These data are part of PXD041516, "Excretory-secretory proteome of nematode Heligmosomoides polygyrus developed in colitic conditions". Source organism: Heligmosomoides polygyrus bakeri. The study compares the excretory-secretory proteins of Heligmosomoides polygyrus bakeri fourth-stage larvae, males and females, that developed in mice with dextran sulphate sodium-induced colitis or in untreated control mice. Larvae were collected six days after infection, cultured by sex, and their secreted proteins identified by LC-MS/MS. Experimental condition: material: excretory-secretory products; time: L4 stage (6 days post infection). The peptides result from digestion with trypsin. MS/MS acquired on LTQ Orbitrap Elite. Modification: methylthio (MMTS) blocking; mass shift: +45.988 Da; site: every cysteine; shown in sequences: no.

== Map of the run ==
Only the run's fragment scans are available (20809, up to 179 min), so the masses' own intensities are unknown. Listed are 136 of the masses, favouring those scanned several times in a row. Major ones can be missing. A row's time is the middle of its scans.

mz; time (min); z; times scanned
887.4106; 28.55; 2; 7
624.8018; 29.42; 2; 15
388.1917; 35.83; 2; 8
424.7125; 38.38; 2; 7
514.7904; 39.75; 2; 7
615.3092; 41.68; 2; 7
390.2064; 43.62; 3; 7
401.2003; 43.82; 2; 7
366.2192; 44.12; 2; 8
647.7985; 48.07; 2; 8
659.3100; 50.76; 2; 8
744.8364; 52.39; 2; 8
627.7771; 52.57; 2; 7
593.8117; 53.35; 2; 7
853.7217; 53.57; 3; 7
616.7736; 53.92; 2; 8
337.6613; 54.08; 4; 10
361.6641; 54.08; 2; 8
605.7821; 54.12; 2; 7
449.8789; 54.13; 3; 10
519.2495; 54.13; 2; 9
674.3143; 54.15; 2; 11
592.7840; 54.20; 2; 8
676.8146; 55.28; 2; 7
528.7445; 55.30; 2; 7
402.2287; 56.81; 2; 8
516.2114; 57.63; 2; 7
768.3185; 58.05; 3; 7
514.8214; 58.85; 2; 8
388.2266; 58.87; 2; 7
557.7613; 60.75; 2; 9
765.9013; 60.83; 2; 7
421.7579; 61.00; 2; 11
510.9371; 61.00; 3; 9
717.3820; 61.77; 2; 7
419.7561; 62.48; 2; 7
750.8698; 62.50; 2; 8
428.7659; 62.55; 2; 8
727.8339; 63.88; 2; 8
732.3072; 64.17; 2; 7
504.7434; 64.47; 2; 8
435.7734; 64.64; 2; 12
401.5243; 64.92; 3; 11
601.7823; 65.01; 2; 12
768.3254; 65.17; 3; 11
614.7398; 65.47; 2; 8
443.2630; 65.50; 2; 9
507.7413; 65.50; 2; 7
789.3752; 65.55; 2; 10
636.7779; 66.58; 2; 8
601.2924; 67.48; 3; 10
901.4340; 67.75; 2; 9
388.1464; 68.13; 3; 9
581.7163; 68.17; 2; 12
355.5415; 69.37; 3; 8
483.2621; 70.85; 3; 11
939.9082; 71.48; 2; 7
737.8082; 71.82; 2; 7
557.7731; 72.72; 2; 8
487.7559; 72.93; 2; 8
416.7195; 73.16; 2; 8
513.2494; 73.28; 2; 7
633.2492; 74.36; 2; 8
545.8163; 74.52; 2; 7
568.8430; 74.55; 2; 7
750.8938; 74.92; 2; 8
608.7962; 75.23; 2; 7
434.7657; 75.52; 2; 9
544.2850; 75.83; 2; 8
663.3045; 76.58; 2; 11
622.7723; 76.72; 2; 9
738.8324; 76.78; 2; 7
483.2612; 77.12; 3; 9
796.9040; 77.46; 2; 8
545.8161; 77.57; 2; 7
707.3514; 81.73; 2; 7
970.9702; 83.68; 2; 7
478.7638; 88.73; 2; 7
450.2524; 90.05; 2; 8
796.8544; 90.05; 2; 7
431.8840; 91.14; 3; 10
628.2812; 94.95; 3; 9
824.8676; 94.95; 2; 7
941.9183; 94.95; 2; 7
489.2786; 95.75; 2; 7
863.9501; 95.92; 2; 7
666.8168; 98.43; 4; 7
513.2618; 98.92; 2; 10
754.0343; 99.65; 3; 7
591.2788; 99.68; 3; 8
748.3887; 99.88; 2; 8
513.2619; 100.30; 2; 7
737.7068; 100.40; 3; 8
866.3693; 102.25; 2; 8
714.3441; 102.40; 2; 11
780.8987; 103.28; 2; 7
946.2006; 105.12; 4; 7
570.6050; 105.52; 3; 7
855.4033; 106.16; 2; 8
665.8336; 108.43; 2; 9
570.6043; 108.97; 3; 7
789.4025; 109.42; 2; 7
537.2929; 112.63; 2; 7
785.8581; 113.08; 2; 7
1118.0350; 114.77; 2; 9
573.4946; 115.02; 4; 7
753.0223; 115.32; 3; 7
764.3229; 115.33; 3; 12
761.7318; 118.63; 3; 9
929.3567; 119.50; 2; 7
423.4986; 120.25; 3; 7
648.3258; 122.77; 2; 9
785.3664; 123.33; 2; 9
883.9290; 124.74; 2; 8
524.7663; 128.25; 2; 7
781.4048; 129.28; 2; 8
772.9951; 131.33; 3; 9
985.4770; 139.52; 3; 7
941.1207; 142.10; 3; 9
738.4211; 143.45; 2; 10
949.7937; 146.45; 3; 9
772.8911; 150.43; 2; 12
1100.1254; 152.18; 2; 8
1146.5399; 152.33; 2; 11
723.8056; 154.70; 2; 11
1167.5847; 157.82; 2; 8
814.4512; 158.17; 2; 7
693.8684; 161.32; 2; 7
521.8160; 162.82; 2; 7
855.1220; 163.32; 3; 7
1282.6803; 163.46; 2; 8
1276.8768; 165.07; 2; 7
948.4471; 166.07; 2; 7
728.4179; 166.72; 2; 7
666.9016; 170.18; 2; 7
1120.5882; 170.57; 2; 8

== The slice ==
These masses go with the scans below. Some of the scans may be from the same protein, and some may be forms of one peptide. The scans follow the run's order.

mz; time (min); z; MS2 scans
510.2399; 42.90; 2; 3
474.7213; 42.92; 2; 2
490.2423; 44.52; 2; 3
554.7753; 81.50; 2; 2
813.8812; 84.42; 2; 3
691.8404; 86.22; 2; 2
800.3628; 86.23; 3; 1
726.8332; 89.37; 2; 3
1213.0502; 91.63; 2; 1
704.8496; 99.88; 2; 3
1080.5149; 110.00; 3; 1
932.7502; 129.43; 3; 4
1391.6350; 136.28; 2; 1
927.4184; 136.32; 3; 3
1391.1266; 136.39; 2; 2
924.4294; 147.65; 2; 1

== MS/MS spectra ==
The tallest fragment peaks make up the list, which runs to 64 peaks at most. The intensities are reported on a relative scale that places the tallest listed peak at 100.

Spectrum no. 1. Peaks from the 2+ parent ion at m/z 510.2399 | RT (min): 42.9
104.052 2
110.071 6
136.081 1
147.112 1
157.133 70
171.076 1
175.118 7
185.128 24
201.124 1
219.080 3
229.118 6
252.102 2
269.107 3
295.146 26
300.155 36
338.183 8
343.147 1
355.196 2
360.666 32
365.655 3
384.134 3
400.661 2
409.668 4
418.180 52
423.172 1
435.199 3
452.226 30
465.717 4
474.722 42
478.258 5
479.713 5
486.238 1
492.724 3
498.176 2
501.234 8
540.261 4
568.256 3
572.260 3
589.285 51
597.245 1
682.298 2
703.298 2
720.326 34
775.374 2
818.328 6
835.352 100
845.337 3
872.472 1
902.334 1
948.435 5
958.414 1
Putative peptide: ALDMHNYR - good, 90% or AIDMHNYR - speculative, 10%
The I/L forms fit the peaks equally well.
Source protein: Venom allergen/ancylostoma secreted protein-like 9 (G4XWX8)
Identified fragments, taking the likeliest candidate: 835.35 [y6], 157.13 [a2], 418.18 [y6²⁺], 589.29 [y4], 474.72 [y7²⁺], 300.16 [b3], 720.33 [y5], 360.67 [y5²⁺], 452.23 [y3], 295.15 [y4²⁺], 185.13 [b2], 338.18 [y2], 501.23 [p-H2O²⁺], 175.12 [y1], 229.12 [internal LD], 818.33 [y6-NH3], 110.07 [Imm-H], 948.44 [y7], 465.72 [y7-H2O²⁺], 540.26 [a5], 409.67 [y6-NH3²⁺], 435.20 [y3-NH3], 572.26 [y4-NH3], 384.13 [internal DMH], 568.26 [b5], 269.11 [internal MH], 104.05 [Imm-M], 498.18 [internal DMHN], 682.30 [b6], 703.30 [y5-NH3], 201.12 [internal LD-CO]

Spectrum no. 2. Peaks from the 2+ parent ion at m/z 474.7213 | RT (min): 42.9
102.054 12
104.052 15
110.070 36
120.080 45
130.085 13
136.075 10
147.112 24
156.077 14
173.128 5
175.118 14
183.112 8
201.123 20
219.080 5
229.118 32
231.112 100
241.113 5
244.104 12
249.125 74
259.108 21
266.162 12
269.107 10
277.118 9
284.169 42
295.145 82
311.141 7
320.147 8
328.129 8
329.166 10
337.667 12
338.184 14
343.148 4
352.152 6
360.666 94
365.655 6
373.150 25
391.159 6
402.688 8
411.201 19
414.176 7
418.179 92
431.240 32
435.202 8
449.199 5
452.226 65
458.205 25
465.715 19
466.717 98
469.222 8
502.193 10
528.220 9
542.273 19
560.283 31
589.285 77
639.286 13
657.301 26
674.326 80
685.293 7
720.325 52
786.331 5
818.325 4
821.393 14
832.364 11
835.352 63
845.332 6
Against scan 1, the neutral mass is about 71.04 Da lighter. Shared peaks include that scan's y2, y3, y4, y4²⁺, y5, y5²⁺, y6 and y6²⁺. Moved by the same mass: that scan's b3 to 229.12 (b2 here).
Putative peptide: LDMHNYR - firm, 99%
Source protein: Venom allergen/ancylostoma secreted protein-like 9 (G4XWX8)
Identified fragments: 360.67 [y5²⁺], 418.18 [y6²⁺], 295.15 [y4²⁺], 589.29 [y4], 452.23 [y3], 835.35 [y6], 720.33 [y5], 110.07 [Imm-H], 229.12 [b2], 201.12 [a2], 465.72 [p-H2O²⁺], 104.05 [Imm-M], 338.18 [y2], 175.12 [y1], 269.11 [internal MH], 136.08 [Imm-Y], 435.20 [y3-NH3], 352.15 [y5-NH3²⁺], 241.11 [internal MH-CO], 818.33 [y6-NH3]

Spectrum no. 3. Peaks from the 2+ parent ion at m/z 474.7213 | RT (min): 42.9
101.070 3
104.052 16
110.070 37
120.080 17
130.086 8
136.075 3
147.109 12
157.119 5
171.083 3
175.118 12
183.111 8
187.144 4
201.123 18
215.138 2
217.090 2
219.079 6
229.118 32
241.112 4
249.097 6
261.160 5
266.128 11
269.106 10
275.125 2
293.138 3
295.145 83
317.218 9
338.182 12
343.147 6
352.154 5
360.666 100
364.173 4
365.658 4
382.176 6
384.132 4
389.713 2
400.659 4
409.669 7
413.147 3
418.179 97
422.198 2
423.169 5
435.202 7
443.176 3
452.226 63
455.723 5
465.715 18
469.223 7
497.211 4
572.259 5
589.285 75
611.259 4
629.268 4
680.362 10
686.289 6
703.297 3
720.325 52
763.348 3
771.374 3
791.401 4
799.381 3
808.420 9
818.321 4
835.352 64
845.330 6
Same precursor as scan 2 and at about the same time. Shared peaks include scan 2's y2, y3, y4, y4²⁺, y5, y5²⁺, y6 and y6²⁺.
Putative peptide: LDMHNYR - firm, 99%
Source protein: Venom allergen/ancylostoma secreted protein-like 9 (G4XWX8)
Identified fragments: 360.67 [y5²⁺], 418.18 [y6²⁺], 295.15 [y4²⁺], 589.29 [y4], 835.35 [y6], 452.23 [y3], 720.33 [y5], 110.07 [Imm-H], 229.12 [b2], 465.72 [p-H2O²⁺], 201.12 [a2], 104.05 [Imm-M], 175.12 [y1], 338.18 [y2], 269.11 [internal MH], 409.67 [y6-NH3²⁺], 435.20 [y3-NH3], 352.15 [y5-NH3²⁺], 572.26 [y4-NH3], 241.11 [internal MH-CO], 818.32 [y6-NH3], 611.26 [b5], 384.13 [internal DMH], 136.08 [Imm-Y], 703.30 [y5-NH3]

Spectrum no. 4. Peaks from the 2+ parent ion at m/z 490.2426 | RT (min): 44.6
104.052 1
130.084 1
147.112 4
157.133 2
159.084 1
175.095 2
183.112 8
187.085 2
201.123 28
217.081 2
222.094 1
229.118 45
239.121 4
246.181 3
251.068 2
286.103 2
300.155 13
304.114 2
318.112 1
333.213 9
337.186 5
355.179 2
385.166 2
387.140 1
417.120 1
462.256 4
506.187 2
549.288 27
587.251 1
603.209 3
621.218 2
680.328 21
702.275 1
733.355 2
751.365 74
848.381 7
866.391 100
Putative peptide: IDAMSESVK - firm, 99%
Source protein: Venom allergen/ancylostoma secreted protein-like 9 (G4XWX8)
Identified fragments: 866.39 [y8], 751.37 [y7], 229.12 [b2], 201.12 [a2], 549.29 [y5], 680.33 [y6], 300.16 [b3], 333.21 [y3], 848.38 [y8-H2O], 462.26 [y4], 147.11 [y1], 246.18 [y2], 217.08 [internal SE], 304.11 [internal SES], 733.36 [y7-H2O], 286.10 [internal SES-H2O], 318.11 [internal DAM], 104.05 [Imm-M]

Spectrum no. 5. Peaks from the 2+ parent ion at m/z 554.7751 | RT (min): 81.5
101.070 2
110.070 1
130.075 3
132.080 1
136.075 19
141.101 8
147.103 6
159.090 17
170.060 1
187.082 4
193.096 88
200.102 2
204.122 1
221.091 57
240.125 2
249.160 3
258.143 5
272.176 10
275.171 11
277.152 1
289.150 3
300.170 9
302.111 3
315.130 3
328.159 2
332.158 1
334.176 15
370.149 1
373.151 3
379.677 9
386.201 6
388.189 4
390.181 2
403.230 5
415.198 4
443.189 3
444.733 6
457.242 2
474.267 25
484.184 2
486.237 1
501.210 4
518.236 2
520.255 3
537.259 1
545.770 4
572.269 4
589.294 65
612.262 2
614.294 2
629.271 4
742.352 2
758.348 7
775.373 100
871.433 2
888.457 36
Putative peptide: GYLWDAQQK - firm, 99%
Source protein: Venom allergen/ancylostoma secreted protein-like 9 (G4XWX8)
Identified fragments: 775.37 [y6], 193.10 [a2], 589.29 [y5], 221.09 [b2], 888.46 [y7], 474.27 [y4], 136.08 [Imm-Y], 159.09 [Imm-W], 334.18 [b3], 275.17 [y2], 272.18 [internal LW-CO], 379.68 [y6-NH3²⁺], 300.17 [internal LW], 758.35 [y6-NH3], 386.20 [y3-NH3], 444.73 [y7²⁺], 258.14 [y2-NH3], 403.23 [y3], 501.21 [internal WDAQ], 572.27 [y5-NH3], 388.19 [y6²⁺], 415.20 [internal LWD], 545.77 [p-H2O²⁺], 302.11 [internal WD], 315.13 [internal DAQ], 373.15 [internal WDA], 520.26 [b4], 443.19 [internal DAQQ], 457.24 [y4-NH3], 871.43 [y7-NH3], 200.10 [internal AQ], 328.16 [internal AQQ], 101.07 [Imm-Q], 486.24 [internal LWDA]

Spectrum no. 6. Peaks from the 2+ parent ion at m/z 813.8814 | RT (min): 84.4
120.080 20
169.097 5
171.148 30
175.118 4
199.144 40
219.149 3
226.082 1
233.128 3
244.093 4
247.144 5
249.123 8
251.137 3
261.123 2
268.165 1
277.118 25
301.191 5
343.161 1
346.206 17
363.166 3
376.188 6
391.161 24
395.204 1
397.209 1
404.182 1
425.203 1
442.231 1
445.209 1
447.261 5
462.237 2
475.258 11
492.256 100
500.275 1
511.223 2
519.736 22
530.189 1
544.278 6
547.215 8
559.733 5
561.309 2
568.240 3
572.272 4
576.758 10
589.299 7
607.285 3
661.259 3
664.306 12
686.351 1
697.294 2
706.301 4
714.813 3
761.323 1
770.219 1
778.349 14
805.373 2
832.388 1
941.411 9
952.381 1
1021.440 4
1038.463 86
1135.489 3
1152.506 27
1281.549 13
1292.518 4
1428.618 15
Putative peptide: VVFENPYNGDPGYR - firm, 99%
Source protein: Venom allergen/ancylostoma secreted protein-like 9 (G4XWX8)
Identified fragments: 492.26 [y4], 1038.46 [y9], 199.14 [b2], 171.15 [a2], 1152.51 [y10], 277.12 [internal FE], 391.16 [internal FEN], 519.74 [y9²⁺], 120.08 [Imm-F], 1428.62 [y12], 778.35 [y7], 1281.55 [y11], 664.31 [y6], 475.26 [b4], 576.76 [y10²⁺], 941.41 [y8], 547.22 [internal PYNGD], 249.12 [internal FE-CO], 589.30 [b5], 376.19 [internal VFE], 447.26 [a4], 247.14 [internal VF], 1021.44 [y9-NH3], 572.27 [b5-NH3], 175.12 [y1], 244.09 [internal EN], 706.30 [y12-NH3²⁺], 714.81 [y12²⁺], 607.29 [y5], 219.15 [internal VF-CO], 568.24 [y10-NH3²⁺], 233.13 [internal PY-CO], 261.12 [internal PY], 511.22 [y9-NH3²⁺], 805.37 [p-NH3²⁺], 395.20 [y3], 686.35 [b6], 226.08 [internal EN-H2O], 761.32 [y7-NH3], 832.39 [b7-NH3]

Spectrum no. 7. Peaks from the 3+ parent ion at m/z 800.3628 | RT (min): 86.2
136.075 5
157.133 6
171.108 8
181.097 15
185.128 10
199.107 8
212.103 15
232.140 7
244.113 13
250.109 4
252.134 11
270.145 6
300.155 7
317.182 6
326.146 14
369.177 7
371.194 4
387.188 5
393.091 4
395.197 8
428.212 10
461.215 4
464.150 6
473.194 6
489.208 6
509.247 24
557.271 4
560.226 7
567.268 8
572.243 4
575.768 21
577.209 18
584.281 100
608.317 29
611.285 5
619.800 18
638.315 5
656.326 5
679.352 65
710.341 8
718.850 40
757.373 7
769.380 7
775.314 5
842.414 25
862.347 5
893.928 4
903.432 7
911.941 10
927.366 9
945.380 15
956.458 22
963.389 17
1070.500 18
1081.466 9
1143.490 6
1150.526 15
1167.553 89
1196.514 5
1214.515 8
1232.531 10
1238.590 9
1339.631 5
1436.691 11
Putative peptide: LADQCPTSTPTAPNNYAVNYGR - firm, 99%
Source protein: Venom allergen/ancylostoma secreted protein-like 9 (G4XWX8)
Identified fragments: 584.28 [y10²⁺], 1167.55 [y10], 679.35 [y6], 718.85 [y13²⁺], 608.32 [y5], 842.41 [y7], 509.25 [y4], 956.46 [y8], 575.77 [y10-NH3²⁺], 619.80 [y11²⁺], 1070.50 [y9], 577.21 [b5], 963.39 [b9], 1150.53 [y10-NH3], 181.10 [internal PT-H2O], 945.38 [b9-H2O], 212.10 [internal PN], 326.15 [internal PNN], 252.13 [internal PTA-H2O], 1436.69 [y13], 428.21 [b4], 185.13 [b2], 911.94 [y17²⁺], 1232.53 [b12], 1238.59 [y11], 710.34 [y13-NH3²⁺], 199.11 [internal PT], 1214.52 [b12-H2O], 300.16 [b3], 769.38 [y14²⁺], 903.43 [y17-NH3²⁺], 232.14 [y2], 270.15 [internal PTA], 1143.49 [y21²⁺], 489.21 [internal PNNY], 157.13 [a2], 387.19 [internal PTST], 862.35 [b8], 1339.63 [y12], 611.29 [y11-NH3²⁺], 136.08 [Imm-Y], 775.31 [b7], 371.19 [internal TPTA], 393.09 [internal DQC]

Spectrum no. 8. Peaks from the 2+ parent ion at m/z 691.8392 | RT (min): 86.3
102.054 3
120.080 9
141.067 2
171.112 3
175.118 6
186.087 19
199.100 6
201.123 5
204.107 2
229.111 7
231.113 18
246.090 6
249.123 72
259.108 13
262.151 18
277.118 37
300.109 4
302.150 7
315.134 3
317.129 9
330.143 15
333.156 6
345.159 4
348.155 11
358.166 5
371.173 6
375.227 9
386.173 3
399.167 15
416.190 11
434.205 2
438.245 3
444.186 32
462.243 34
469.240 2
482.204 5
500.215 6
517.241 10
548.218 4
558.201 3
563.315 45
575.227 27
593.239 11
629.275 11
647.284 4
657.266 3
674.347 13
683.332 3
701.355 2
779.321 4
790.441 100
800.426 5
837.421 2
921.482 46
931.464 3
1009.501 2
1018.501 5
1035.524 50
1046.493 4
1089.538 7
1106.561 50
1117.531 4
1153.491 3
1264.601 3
Putative peptide: EFANMVQTSISR - firm, 99%
Source protein: Venom allergen/ancylostoma secreted protein-like 9 (G4XWX8)
Identified fragments: 790.44 [y7], 249.12 [a2], 1106.56 [y10], 1035.52 [y9], 921.48 [y8], 563.32 [y5], 277.12 [b2], 444.19 [b4-H2O], 575.23 [b5-H2O], 186.09 [internal AN], 262.15 [y2], 330.14 [b3-H2O], 259.11 [b2-H2O], 674.35 [y6-NH3], 348.16 [b3], 593.24 [b5], 317.13 [internal ANM], 120.08 [Imm-F], 1089.54 [y10-NH3], 175.12 [y1], 246.09 [internal NM], 333.16 [internal FAN], 1018.50 [y9-NH3], 201.12 [internal SI], 345.16 [internal NMV], 102.05 [a1], 683.33 [p-NH3²⁺]

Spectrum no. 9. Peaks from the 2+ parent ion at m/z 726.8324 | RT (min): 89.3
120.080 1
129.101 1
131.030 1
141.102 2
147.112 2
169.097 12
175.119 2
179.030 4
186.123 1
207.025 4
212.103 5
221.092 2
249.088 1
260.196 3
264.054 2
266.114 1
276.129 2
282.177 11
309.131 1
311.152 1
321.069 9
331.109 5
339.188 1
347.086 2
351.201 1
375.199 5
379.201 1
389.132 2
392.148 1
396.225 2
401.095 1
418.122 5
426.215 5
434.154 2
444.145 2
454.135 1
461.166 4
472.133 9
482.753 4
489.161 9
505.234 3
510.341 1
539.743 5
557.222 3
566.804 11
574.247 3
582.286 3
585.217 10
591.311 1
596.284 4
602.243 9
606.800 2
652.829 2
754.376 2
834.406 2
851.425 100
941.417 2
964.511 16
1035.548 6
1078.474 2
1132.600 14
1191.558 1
Putative peptide: GCNPALPYTDVTR - firm, 99%
Source protein: Venom allergen/ancylostoma secreted protein-like 9 (G4XWX8)
Identified fragments: 851.43 [y7], 964.51 [y8], 1132.60 [y10], 169.10 [internal PA], 566.80 [y10²⁺], 585.22 [b6-NH3], 602.24 [b6], 321.07 [b3], 472.13 [b5-NH3], 489.16 [b5], 1035.55 [y9], 418.12 [b4], 426.22 [y7²⁺], 212.10 [internal NP], 482.75 [y8²⁺], 207.03 [b2], 461.17 [a5], 179.03 [a2], 574.25 [a6], 754.38 [y6], 141.10 [internal PA-CO], 396.23 [internal NPAL], 175.12 [y1], 834.41 [y7-NH3], 591.31 [y5], 401.10 [b4-NH3]

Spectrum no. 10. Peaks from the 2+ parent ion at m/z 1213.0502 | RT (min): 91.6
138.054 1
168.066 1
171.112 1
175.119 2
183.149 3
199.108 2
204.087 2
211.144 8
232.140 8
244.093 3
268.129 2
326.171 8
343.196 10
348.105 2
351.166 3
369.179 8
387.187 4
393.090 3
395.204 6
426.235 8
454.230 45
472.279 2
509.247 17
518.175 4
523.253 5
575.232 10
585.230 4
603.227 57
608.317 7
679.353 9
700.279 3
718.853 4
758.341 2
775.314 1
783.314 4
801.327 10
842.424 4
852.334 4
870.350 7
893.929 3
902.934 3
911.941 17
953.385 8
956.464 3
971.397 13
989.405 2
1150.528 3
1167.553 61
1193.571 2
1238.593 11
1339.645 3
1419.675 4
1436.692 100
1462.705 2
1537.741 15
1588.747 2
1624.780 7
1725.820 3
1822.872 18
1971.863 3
Compared with scan 7, the neutral mass is about 26.02 Da heavier. Shared peaks include scan 7's y7, y8, y10, y11, y12, y13, y13²⁺ and y17²⁺. Shifted by that mass: scan 7's b2 to 211.14, b3 to 326.17, b4 to 454.23, b5 to 603.23, b7 to 801.33.
Putative peptide: [+26.0157]-LADQCPTSTPTAPNNYAVNYGR - good, 90%
Source protein: Venom allergen/ancylostoma secreted protein-like 9 (G4XWX8)
Identified fragments: 1436.69 [y13], 1167.55 [y10], 603.23 [b5], 454.23 [b4], 1822.87 [y17], 509.25 [y4], 911.94 [y17²⁺], 1537.74 [y14], 971.40 [b9-H2O], 1238.59 [y11], 801.33 [b7], 575.23 [a5], 679.35 [y6], 326.17 [b3], 211.14 [b2], 232.14 [y2], 426.24 [a4], 608.32 [y5], 1624.78 [y15], 870.35 [b8-H2O], 395.20 [y3], 1419.68 [y13-NH3], 718.85 [y13²⁺], 783.31 [b7-H2O], 387.19 [internal PTST], 842.42 [y7], 183.15 [a2], 700.28 [b6], 1971.86 [y18], 1339.65 [y12], 1150.53 [y10-NH3], 244.09 [internal DQ], 393.09 [internal DQC], 1725.82 [y16], 902.93 [y17-H2O²⁺], 956.46 [y8], 989.41 [b9], 199.11 [internal PT], 175.12 [y1], 348.11 [internal CPT], 171.11 [internal AV]

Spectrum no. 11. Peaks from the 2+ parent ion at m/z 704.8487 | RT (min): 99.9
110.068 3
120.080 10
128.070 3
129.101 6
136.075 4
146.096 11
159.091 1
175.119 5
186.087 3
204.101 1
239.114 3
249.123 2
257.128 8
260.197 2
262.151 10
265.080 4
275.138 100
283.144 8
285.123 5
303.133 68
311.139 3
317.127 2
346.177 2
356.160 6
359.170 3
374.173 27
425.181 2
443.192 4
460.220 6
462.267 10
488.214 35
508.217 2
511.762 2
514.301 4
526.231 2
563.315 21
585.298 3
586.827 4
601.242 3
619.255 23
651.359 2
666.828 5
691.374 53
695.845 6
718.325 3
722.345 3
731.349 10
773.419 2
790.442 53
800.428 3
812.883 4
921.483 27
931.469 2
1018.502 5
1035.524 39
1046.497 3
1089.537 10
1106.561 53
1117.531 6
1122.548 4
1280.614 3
Compared with scan 8, the neutral mass is about 26.02 Da heavier. Recurring here: scan 8's y1, y2, y5, y7, y8, y9 and y10. Moved by the same mass: scan 8's b2 to 303.13, b3 to 374.17, b5 to 619.26.
Putative peptide: [+26.0157]-EFANMVQTSISR - good, 90%
Source protein: Venom allergen/ancylostoma secreted protein-like 9 (G4XWX8)
Identified fragments: 275.14 [a2], 303.13 [b2], 790.44 [y7], 691.37 [y6], 1106.56 [y10], 1035.52 [y9], 488.21 [b4], 374.17 [b3], 921.48 [y8], 619.26 [b5], 563.32 [y5], 462.27 [y4], 120.08 [Imm-F], 1089.54 [y10-NH3], 262.15 [y2], 356.16 [b3-H2O], 460.22 [a4], 695.85 [p-H2O²⁺], 1018.50 [y9-NH3], 285.12 [b2-H2O], 175.12 [y1], 601.24 [b5-H2O], 128.07 [a1], 718.33 [b6], 186.09 [internal AN], 346.18 [a3], 317.13 [internal ANM], 773.42 [y7-NH3]

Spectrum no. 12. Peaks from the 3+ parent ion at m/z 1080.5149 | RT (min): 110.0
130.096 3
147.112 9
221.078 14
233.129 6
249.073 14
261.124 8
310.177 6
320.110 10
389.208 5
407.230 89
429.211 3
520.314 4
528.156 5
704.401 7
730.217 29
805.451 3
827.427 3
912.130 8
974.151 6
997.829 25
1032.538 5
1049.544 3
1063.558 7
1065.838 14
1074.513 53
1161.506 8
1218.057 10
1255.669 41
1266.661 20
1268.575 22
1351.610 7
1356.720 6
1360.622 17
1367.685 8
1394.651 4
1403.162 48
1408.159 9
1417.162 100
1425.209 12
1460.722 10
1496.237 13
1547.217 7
Putative peptide: CVAADSDPNTRPGIEENVNSLAITPSIPYK with a sodium ion in place of a proton (+21.982 Da) (unlocalised) - tentative, 40%
Source protein: Venom allergen/ancylostoma secreted protein-like 9 (G4XWX8), if the peptide is right
Identified fragments: 1417.16 [b27²⁺], 407.23 [y3], 1074.51 [p-H2O³⁺], 1255.67 [y23²⁺], 730.22 [b7], 997.83 [y28³⁺], 1268.58 [b24²⁺], 1360.62 [b26²⁺], 221.08 [a2], 249.07 [b2], 1496.24 [y28²⁺], 1425.21 [y26²⁺], 320.11 [b3], 1218.06 [b23²⁺], 1460.72 [y27²⁺], 147.11 [y1], 1408.16 [b27-H2O²⁺], 1161.51 [b22²⁺], 261.12 [internal PY], 704.40 [y6], 1351.61 [b26-H2O²⁺], 1547.22 [b29²⁺], 310.18 [y2], 233.13 [internal PY-CO], 974.15 [y27³⁺], 528.16 [b5], 520.31 [y4], 805.45 [y7]

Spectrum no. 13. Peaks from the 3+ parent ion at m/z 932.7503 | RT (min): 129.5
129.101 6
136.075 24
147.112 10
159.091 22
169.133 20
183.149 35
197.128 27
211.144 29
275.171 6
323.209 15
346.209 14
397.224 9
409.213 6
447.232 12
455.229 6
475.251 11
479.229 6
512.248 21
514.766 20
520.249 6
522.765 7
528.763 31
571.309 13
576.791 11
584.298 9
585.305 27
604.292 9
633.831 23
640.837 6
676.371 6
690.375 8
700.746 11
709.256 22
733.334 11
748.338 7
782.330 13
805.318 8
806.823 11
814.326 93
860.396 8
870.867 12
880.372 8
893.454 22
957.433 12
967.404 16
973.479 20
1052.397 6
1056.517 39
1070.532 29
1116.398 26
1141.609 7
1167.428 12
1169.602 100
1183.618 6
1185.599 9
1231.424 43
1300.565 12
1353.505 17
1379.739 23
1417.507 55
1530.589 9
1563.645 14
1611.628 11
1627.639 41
Putative peptide: VPPKPENMYLPIWDCSM[+15.9949]EEEAQK - firm, 99%
Source protein: Venom allergen/ancylostoma secreted protein-like 9 (G4XWX8)
Identified fragments: 1169.60 [b10], 814.33 [y13²⁺], 1417.51 [y11], 1231.42 [y10], 1627.64 [y13], 1056.52 [b9], 183.15 [internal LP-CO], 528.76 [b9²⁺], 211.14 [internal LP], 197.13 [b2], 585.31 [b10²⁺], 1116.40 [y9], 136.08 [Imm-Y], 1379.74 [b12], 633.83 [b11²⁺], 893.45 [b8], 159.09 [Imm-W], 709.26 [y11²⁺], 512.25 [internal PIWD], 169.13 [a2], 1353.51 [y11-CH4SO], 967.40 [y8], 323.21 [internal PPK], 1563.65 [y13-CH4SO], 346.21 [y3], 782.33 [y13-CH4SO²⁺], 870.87 [y14²⁺], 447.23 [b8²⁺], 1167.43 [y10-CH4SO], 1300.57 [y21²⁺], 700.75 [y11-NH3²⁺], 576.79 [b10-NH3²⁺], 733.33 [y6], 475.25 [y4], 147.11 [y1], 1530.59 [y12], 397.22 [internal PIW], 604.29 [y5], 690.38 [b12²⁺], 805.32 [y13-H2O²⁺], 880.37 [y7], 1141.61 [a10], 748.34 [internal PENMYL], 275.17 [y2], 520.25 [b9-NH3²⁺], 1052.40 [y9-CH4SO], 129.10 [y1-H2O]

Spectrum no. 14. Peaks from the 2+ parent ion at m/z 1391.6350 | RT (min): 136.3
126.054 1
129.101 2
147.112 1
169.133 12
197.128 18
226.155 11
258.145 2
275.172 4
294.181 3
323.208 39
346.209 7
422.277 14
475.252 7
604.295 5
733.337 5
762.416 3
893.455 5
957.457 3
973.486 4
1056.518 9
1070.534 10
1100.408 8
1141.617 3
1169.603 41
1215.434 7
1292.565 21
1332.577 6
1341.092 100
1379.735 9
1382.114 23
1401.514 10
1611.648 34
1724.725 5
Putative peptide: VPPKPENMYLPIWDCSMEEEAQK isolated at M+2 - firm, 99%
Source protein: Venom allergen/ancylostoma secreted protein-like 9 (G4XWX8)
Identified fragments: 1341.09 [y22²⁺], 1169.60 [b10], 323.21 [internal PPK], 1611.65 [y13], 1382.11 [p-NH3²⁺], 1292.57 [y21²⁺], 197.13 [b2], 422.28 [b4], 169.13 [a2], 226.16 [internal PK], 1401.51 [y11], 1379.74 [b12], 1056.52 [b9], 1100.41 [y9], 1215.43 [y10], 346.21 [y3], 475.25 [y4], 1332.58 [y22-NH3²⁺], 893.46 [b8], 604.30 [y5], 1724.73 [y14], 733.34 [y6], 275.17 [y2], 294.18 [b3], 762.42 [b7], 129.10 [y1-H2O], 258.15 [y2-NH3], 147.11 [y1]

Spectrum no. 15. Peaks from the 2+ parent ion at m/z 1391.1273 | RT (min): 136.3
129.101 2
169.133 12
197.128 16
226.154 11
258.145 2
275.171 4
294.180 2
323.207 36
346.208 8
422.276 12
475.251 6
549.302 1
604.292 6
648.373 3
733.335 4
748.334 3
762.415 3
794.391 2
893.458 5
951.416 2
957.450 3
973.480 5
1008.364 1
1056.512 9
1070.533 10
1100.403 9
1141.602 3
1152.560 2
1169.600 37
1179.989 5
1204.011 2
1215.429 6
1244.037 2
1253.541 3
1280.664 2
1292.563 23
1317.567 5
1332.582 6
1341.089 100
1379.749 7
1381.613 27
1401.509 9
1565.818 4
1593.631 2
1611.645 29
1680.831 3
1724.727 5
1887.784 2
Putative peptide: VPPKPENMYLPIWDCSMEEEAQK isolated at M+1 - firm, 99%
Source protein: Venom allergen/ancylostoma secreted protein-like 9 (G4XWX8)
Identified fragments: 1341.09 [y22²⁺], 1169.60 [b10], 323.21 [internal PPK], 1611.65 [y13], 1381.61 [p-H2O²⁺], 1292.56 [y21²⁺], 197.13 [b2], 422.28 [b4], 169.13 [a2], 226.15 [internal PK], 1401.51 [y11], 1056.51 [b9], 1100.40 [y9], 346.21 [y3], 1332.58 [y22-NH3²⁺], 475.25 [y4], 1215.43 [y10], 604.29 [y5], 893.46 [b8], 1179.99 [y19²⁺], 1724.73 [y14], 1317.57 [b22²⁺], 275.17 [y2], 1565.82 [b13], 733.34 [y6], 1680.83 [b14], 748.33 [internal PENMYL], 1253.54 [b21²⁺], 1141.60 [a10], 648.37 [b6], 762.42 [b7], 258.15 [y2-NH3], 294.18 [b3], 1887.78 [y15], 1244.04 [y20²⁺], 129.10 [y1-H2O], 1593.63 [y13-H2O], 549.30 [internal PPKPE]

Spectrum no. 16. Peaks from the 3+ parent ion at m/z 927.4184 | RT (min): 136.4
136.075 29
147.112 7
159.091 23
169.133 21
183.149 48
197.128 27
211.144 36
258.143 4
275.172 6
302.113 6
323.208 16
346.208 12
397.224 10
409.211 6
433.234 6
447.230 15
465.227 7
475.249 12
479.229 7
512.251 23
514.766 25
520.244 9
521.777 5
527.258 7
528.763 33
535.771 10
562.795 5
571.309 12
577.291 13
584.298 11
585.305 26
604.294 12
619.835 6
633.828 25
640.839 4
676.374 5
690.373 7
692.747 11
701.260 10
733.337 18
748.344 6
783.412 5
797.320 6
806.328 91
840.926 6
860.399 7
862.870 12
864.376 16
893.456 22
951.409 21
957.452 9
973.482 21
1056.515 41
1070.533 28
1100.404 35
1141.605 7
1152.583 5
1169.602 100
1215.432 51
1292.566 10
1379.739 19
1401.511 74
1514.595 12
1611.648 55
Against scan 13, this peptide measures about 16.00 Da lighter. The peaks in common include that scan's b12, b12²⁺, y1, y2, y3, y4, y5 and y6. Shifted by that mass: that scan's y7 to 864.38, y8 to 951.41, y9 to 1100.40, y10 to 1215.43, y11 to 1401.51.
Putative peptide: VPPKPENMYLPIWDCSMEEEAQK - firm, 99%
Source protein: Venom allergen/ancylostoma secreted protein-like 9 (G4XWX8)
Identified fragments: 1169.60 [b10], 806.33 [y13²⁺], 1401.51 [y11], 1611.65 [y13], 1215.43 [y10], 183.15 [internal LP-CO], 1056.52 [b9], 211.14 [internal LP], 1100.40 [y9], 528.76 [b9²⁺], 136.08 [Imm-Y], 197.13 [b2], 585.31 [b10²⁺], 633.83 [b11²⁺], 159.09 [Imm-W], 512.25 [internal PIWD], 893.46 [b8], 951.41 [y8], 169.13 [a2], 1379.74 [b12], 733.34 [y6], 864.38 [y7], 323.21 [internal PPK], 447.23 [b8²⁺], 346.21 [y3], 862.87 [y14²⁺], 604.29 [y5], 475.25 [y4], 1514.60 [y12], 692.75 [y11-NH3²⁺], 701.26 [y11²⁺], 1292.57 [y21²⁺], 397.22 [internal PIW], 520.24 [b9-NH3²⁺], 1141.61 [a10], 147.11 [y1], 690.37 [b12²⁺], 797.32 [y13-H2O²⁺], 302.11 [internal WD], 275.17 [y2], 840.93 [b14²⁺], 783.41 [b13²⁺], 1152.58 [b10-NH3], 258.14 [y2-NH3]

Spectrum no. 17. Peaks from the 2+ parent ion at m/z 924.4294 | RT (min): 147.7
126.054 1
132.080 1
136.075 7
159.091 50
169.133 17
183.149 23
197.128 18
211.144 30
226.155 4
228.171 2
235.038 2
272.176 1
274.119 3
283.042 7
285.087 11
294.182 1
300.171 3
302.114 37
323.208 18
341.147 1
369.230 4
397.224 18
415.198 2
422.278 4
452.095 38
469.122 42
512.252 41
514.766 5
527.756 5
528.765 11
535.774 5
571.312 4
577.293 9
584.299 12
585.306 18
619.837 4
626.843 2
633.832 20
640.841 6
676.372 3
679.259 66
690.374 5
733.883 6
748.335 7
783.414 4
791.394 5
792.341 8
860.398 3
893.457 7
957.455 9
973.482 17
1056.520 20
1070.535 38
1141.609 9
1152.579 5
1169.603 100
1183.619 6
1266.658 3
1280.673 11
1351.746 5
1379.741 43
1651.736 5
Compared with scan 16, this peptide measures about 932.39 Da lighter. The peaks in common include scan 16's b9, b9²⁺, b10, b10²⁺, b11²⁺, b12, b12²⁺ and b13²⁺. Shifted by that mass: that scan's y10 to 283.04 (y2 here), y11 to 469.12 (y3 here), y13 to 679.26 (y5 here).
Putative peptide: VPPKPENMYLPIWDC - firm, 99%
Source protein: Venom allergen/ancylostoma secreted protein-like 9 (G4XWX8)
Identified fragments: 1169.60 [b10], 679.26 [y5], 159.09 [Imm-W], 1379.74 [b12], 469.12 [y3], 512.25 [internal PIWD], 302.11 [internal WD], 211.14 [internal LP], 183.15 [internal LP-CO], 1056.52 [b9], 633.83 [b11²⁺], 323.21 [internal PPK], 397.22 [internal PIW], 197.13 [b2], 585.31 [b10²⁺], 169.13 [a2], 528.77 [b9²⁺], 1141.61 [a10], 792.34 [y6], 748.34 [internal PENMYL], 283.04 [y2], 893.46 [b8], 136.08 [Imm-Y], 1152.58 [b10-NH3], 1351.75 [a12], 1651.74 [y13], 690.37 [b12²⁺], 226.16 [internal PK], 783.41 [b13²⁺], 422.28 [b4], 300.17 [internal IW], 1266.66 [b11], 274.12 [internal WD-CO], 415.20 [internal IWD], 272.18 [internal IW-CO], 294.18 [b3], 341.15 [internal PEN]

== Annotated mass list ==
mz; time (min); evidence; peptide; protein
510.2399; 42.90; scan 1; ALDMHNYR; Venom allergen/ancylostoma secreted protein-like 9 (G4XWX8)
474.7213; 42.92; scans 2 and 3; LDMHNYR; Venom allergen/ancylostoma secreted protein-like 9 (G4XWX8)
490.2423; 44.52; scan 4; IDAMSESVK; Venom allergen/ancylostoma secreted protein-like 9 (G4XWX8)
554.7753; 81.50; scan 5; GYLWDAQQK; Venom allergen/ancylostoma secreted protein-like 9 (G4XWX8)
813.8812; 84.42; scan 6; VVFENPYNGDPGYR; Venom allergen/ancylostoma secreted protein-like 9 (G4XWX8)
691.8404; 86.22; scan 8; EFANMVQTSISR; Venom allergen/ancylostoma secreted protein-like 9 (G4XWX8)
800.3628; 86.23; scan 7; LADQCPTSTPTAPNNYAVNYGR; Venom allergen/ancylostoma secreted protein-like 9 (G4XWX8)
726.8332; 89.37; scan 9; GCNPALPYTDVTR; Venom allergen/ancylostoma secreted protein-like 9 (G4XWX8)
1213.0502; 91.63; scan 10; [+26.0157]-LADQCPTSTPTAPNNYAVNYGR; Venom allergen/ancylostoma secreted protein-like 9 (G4XWX8)
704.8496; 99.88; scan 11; [+26.0157]-EFANMVQTSISR; Venom allergen/ancylostoma secreted protein-like 9 (G4XWX8)
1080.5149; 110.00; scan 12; CVAADSDPNTRPGIEENVNSLAITPSIPYK with a sodium ion in place of a proton (+21.982 Da) (unlocalised) (only a guess); Venom allergen/ancylostoma secreted protein-like 9 (G4XWX8), if the peptide is right
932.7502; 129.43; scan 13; VPPKPENMYLPIWDCSM[+15.9949]EEEAQK; Venom allergen/ancylostoma secreted protein-like 9 (G4XWX8)
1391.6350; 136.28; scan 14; VPPKPENMYLPIWDCSMEEEAQK isolated at M+2; Venom allergen/ancylostoma secreted protein-like 9 (G4XWX8)
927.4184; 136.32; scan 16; VPPKPENMYLPIWDCSMEEEAQK; Venom allergen/ancylostoma secreted protein-like 9 (G4XWX8)
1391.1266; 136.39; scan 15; VPPKPENMYLPIWDCSMEEEAQK isolated at M+1; Venom allergen/ancylostoma secreted protein-like 9 (G4XWX8)
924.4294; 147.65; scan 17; VPPKPENMYLPIWDC; Venom allergen/ancylostoma secreted protein-like 9 (G4XWX8)

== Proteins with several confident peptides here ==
- Scans 1, 2, 3, 4, 5, 6, 7, 8, 9, 10, 11, 13, 14, 15, 16 and 17: 10 peptides of Venom allergen/ancylostoma secreted protein-like 9 (G4XWX8). These scans cover residues 29-41, 58-111, 132-157, 258-265 and 338-346 of its 443 residues. Scan 12 may belong here too.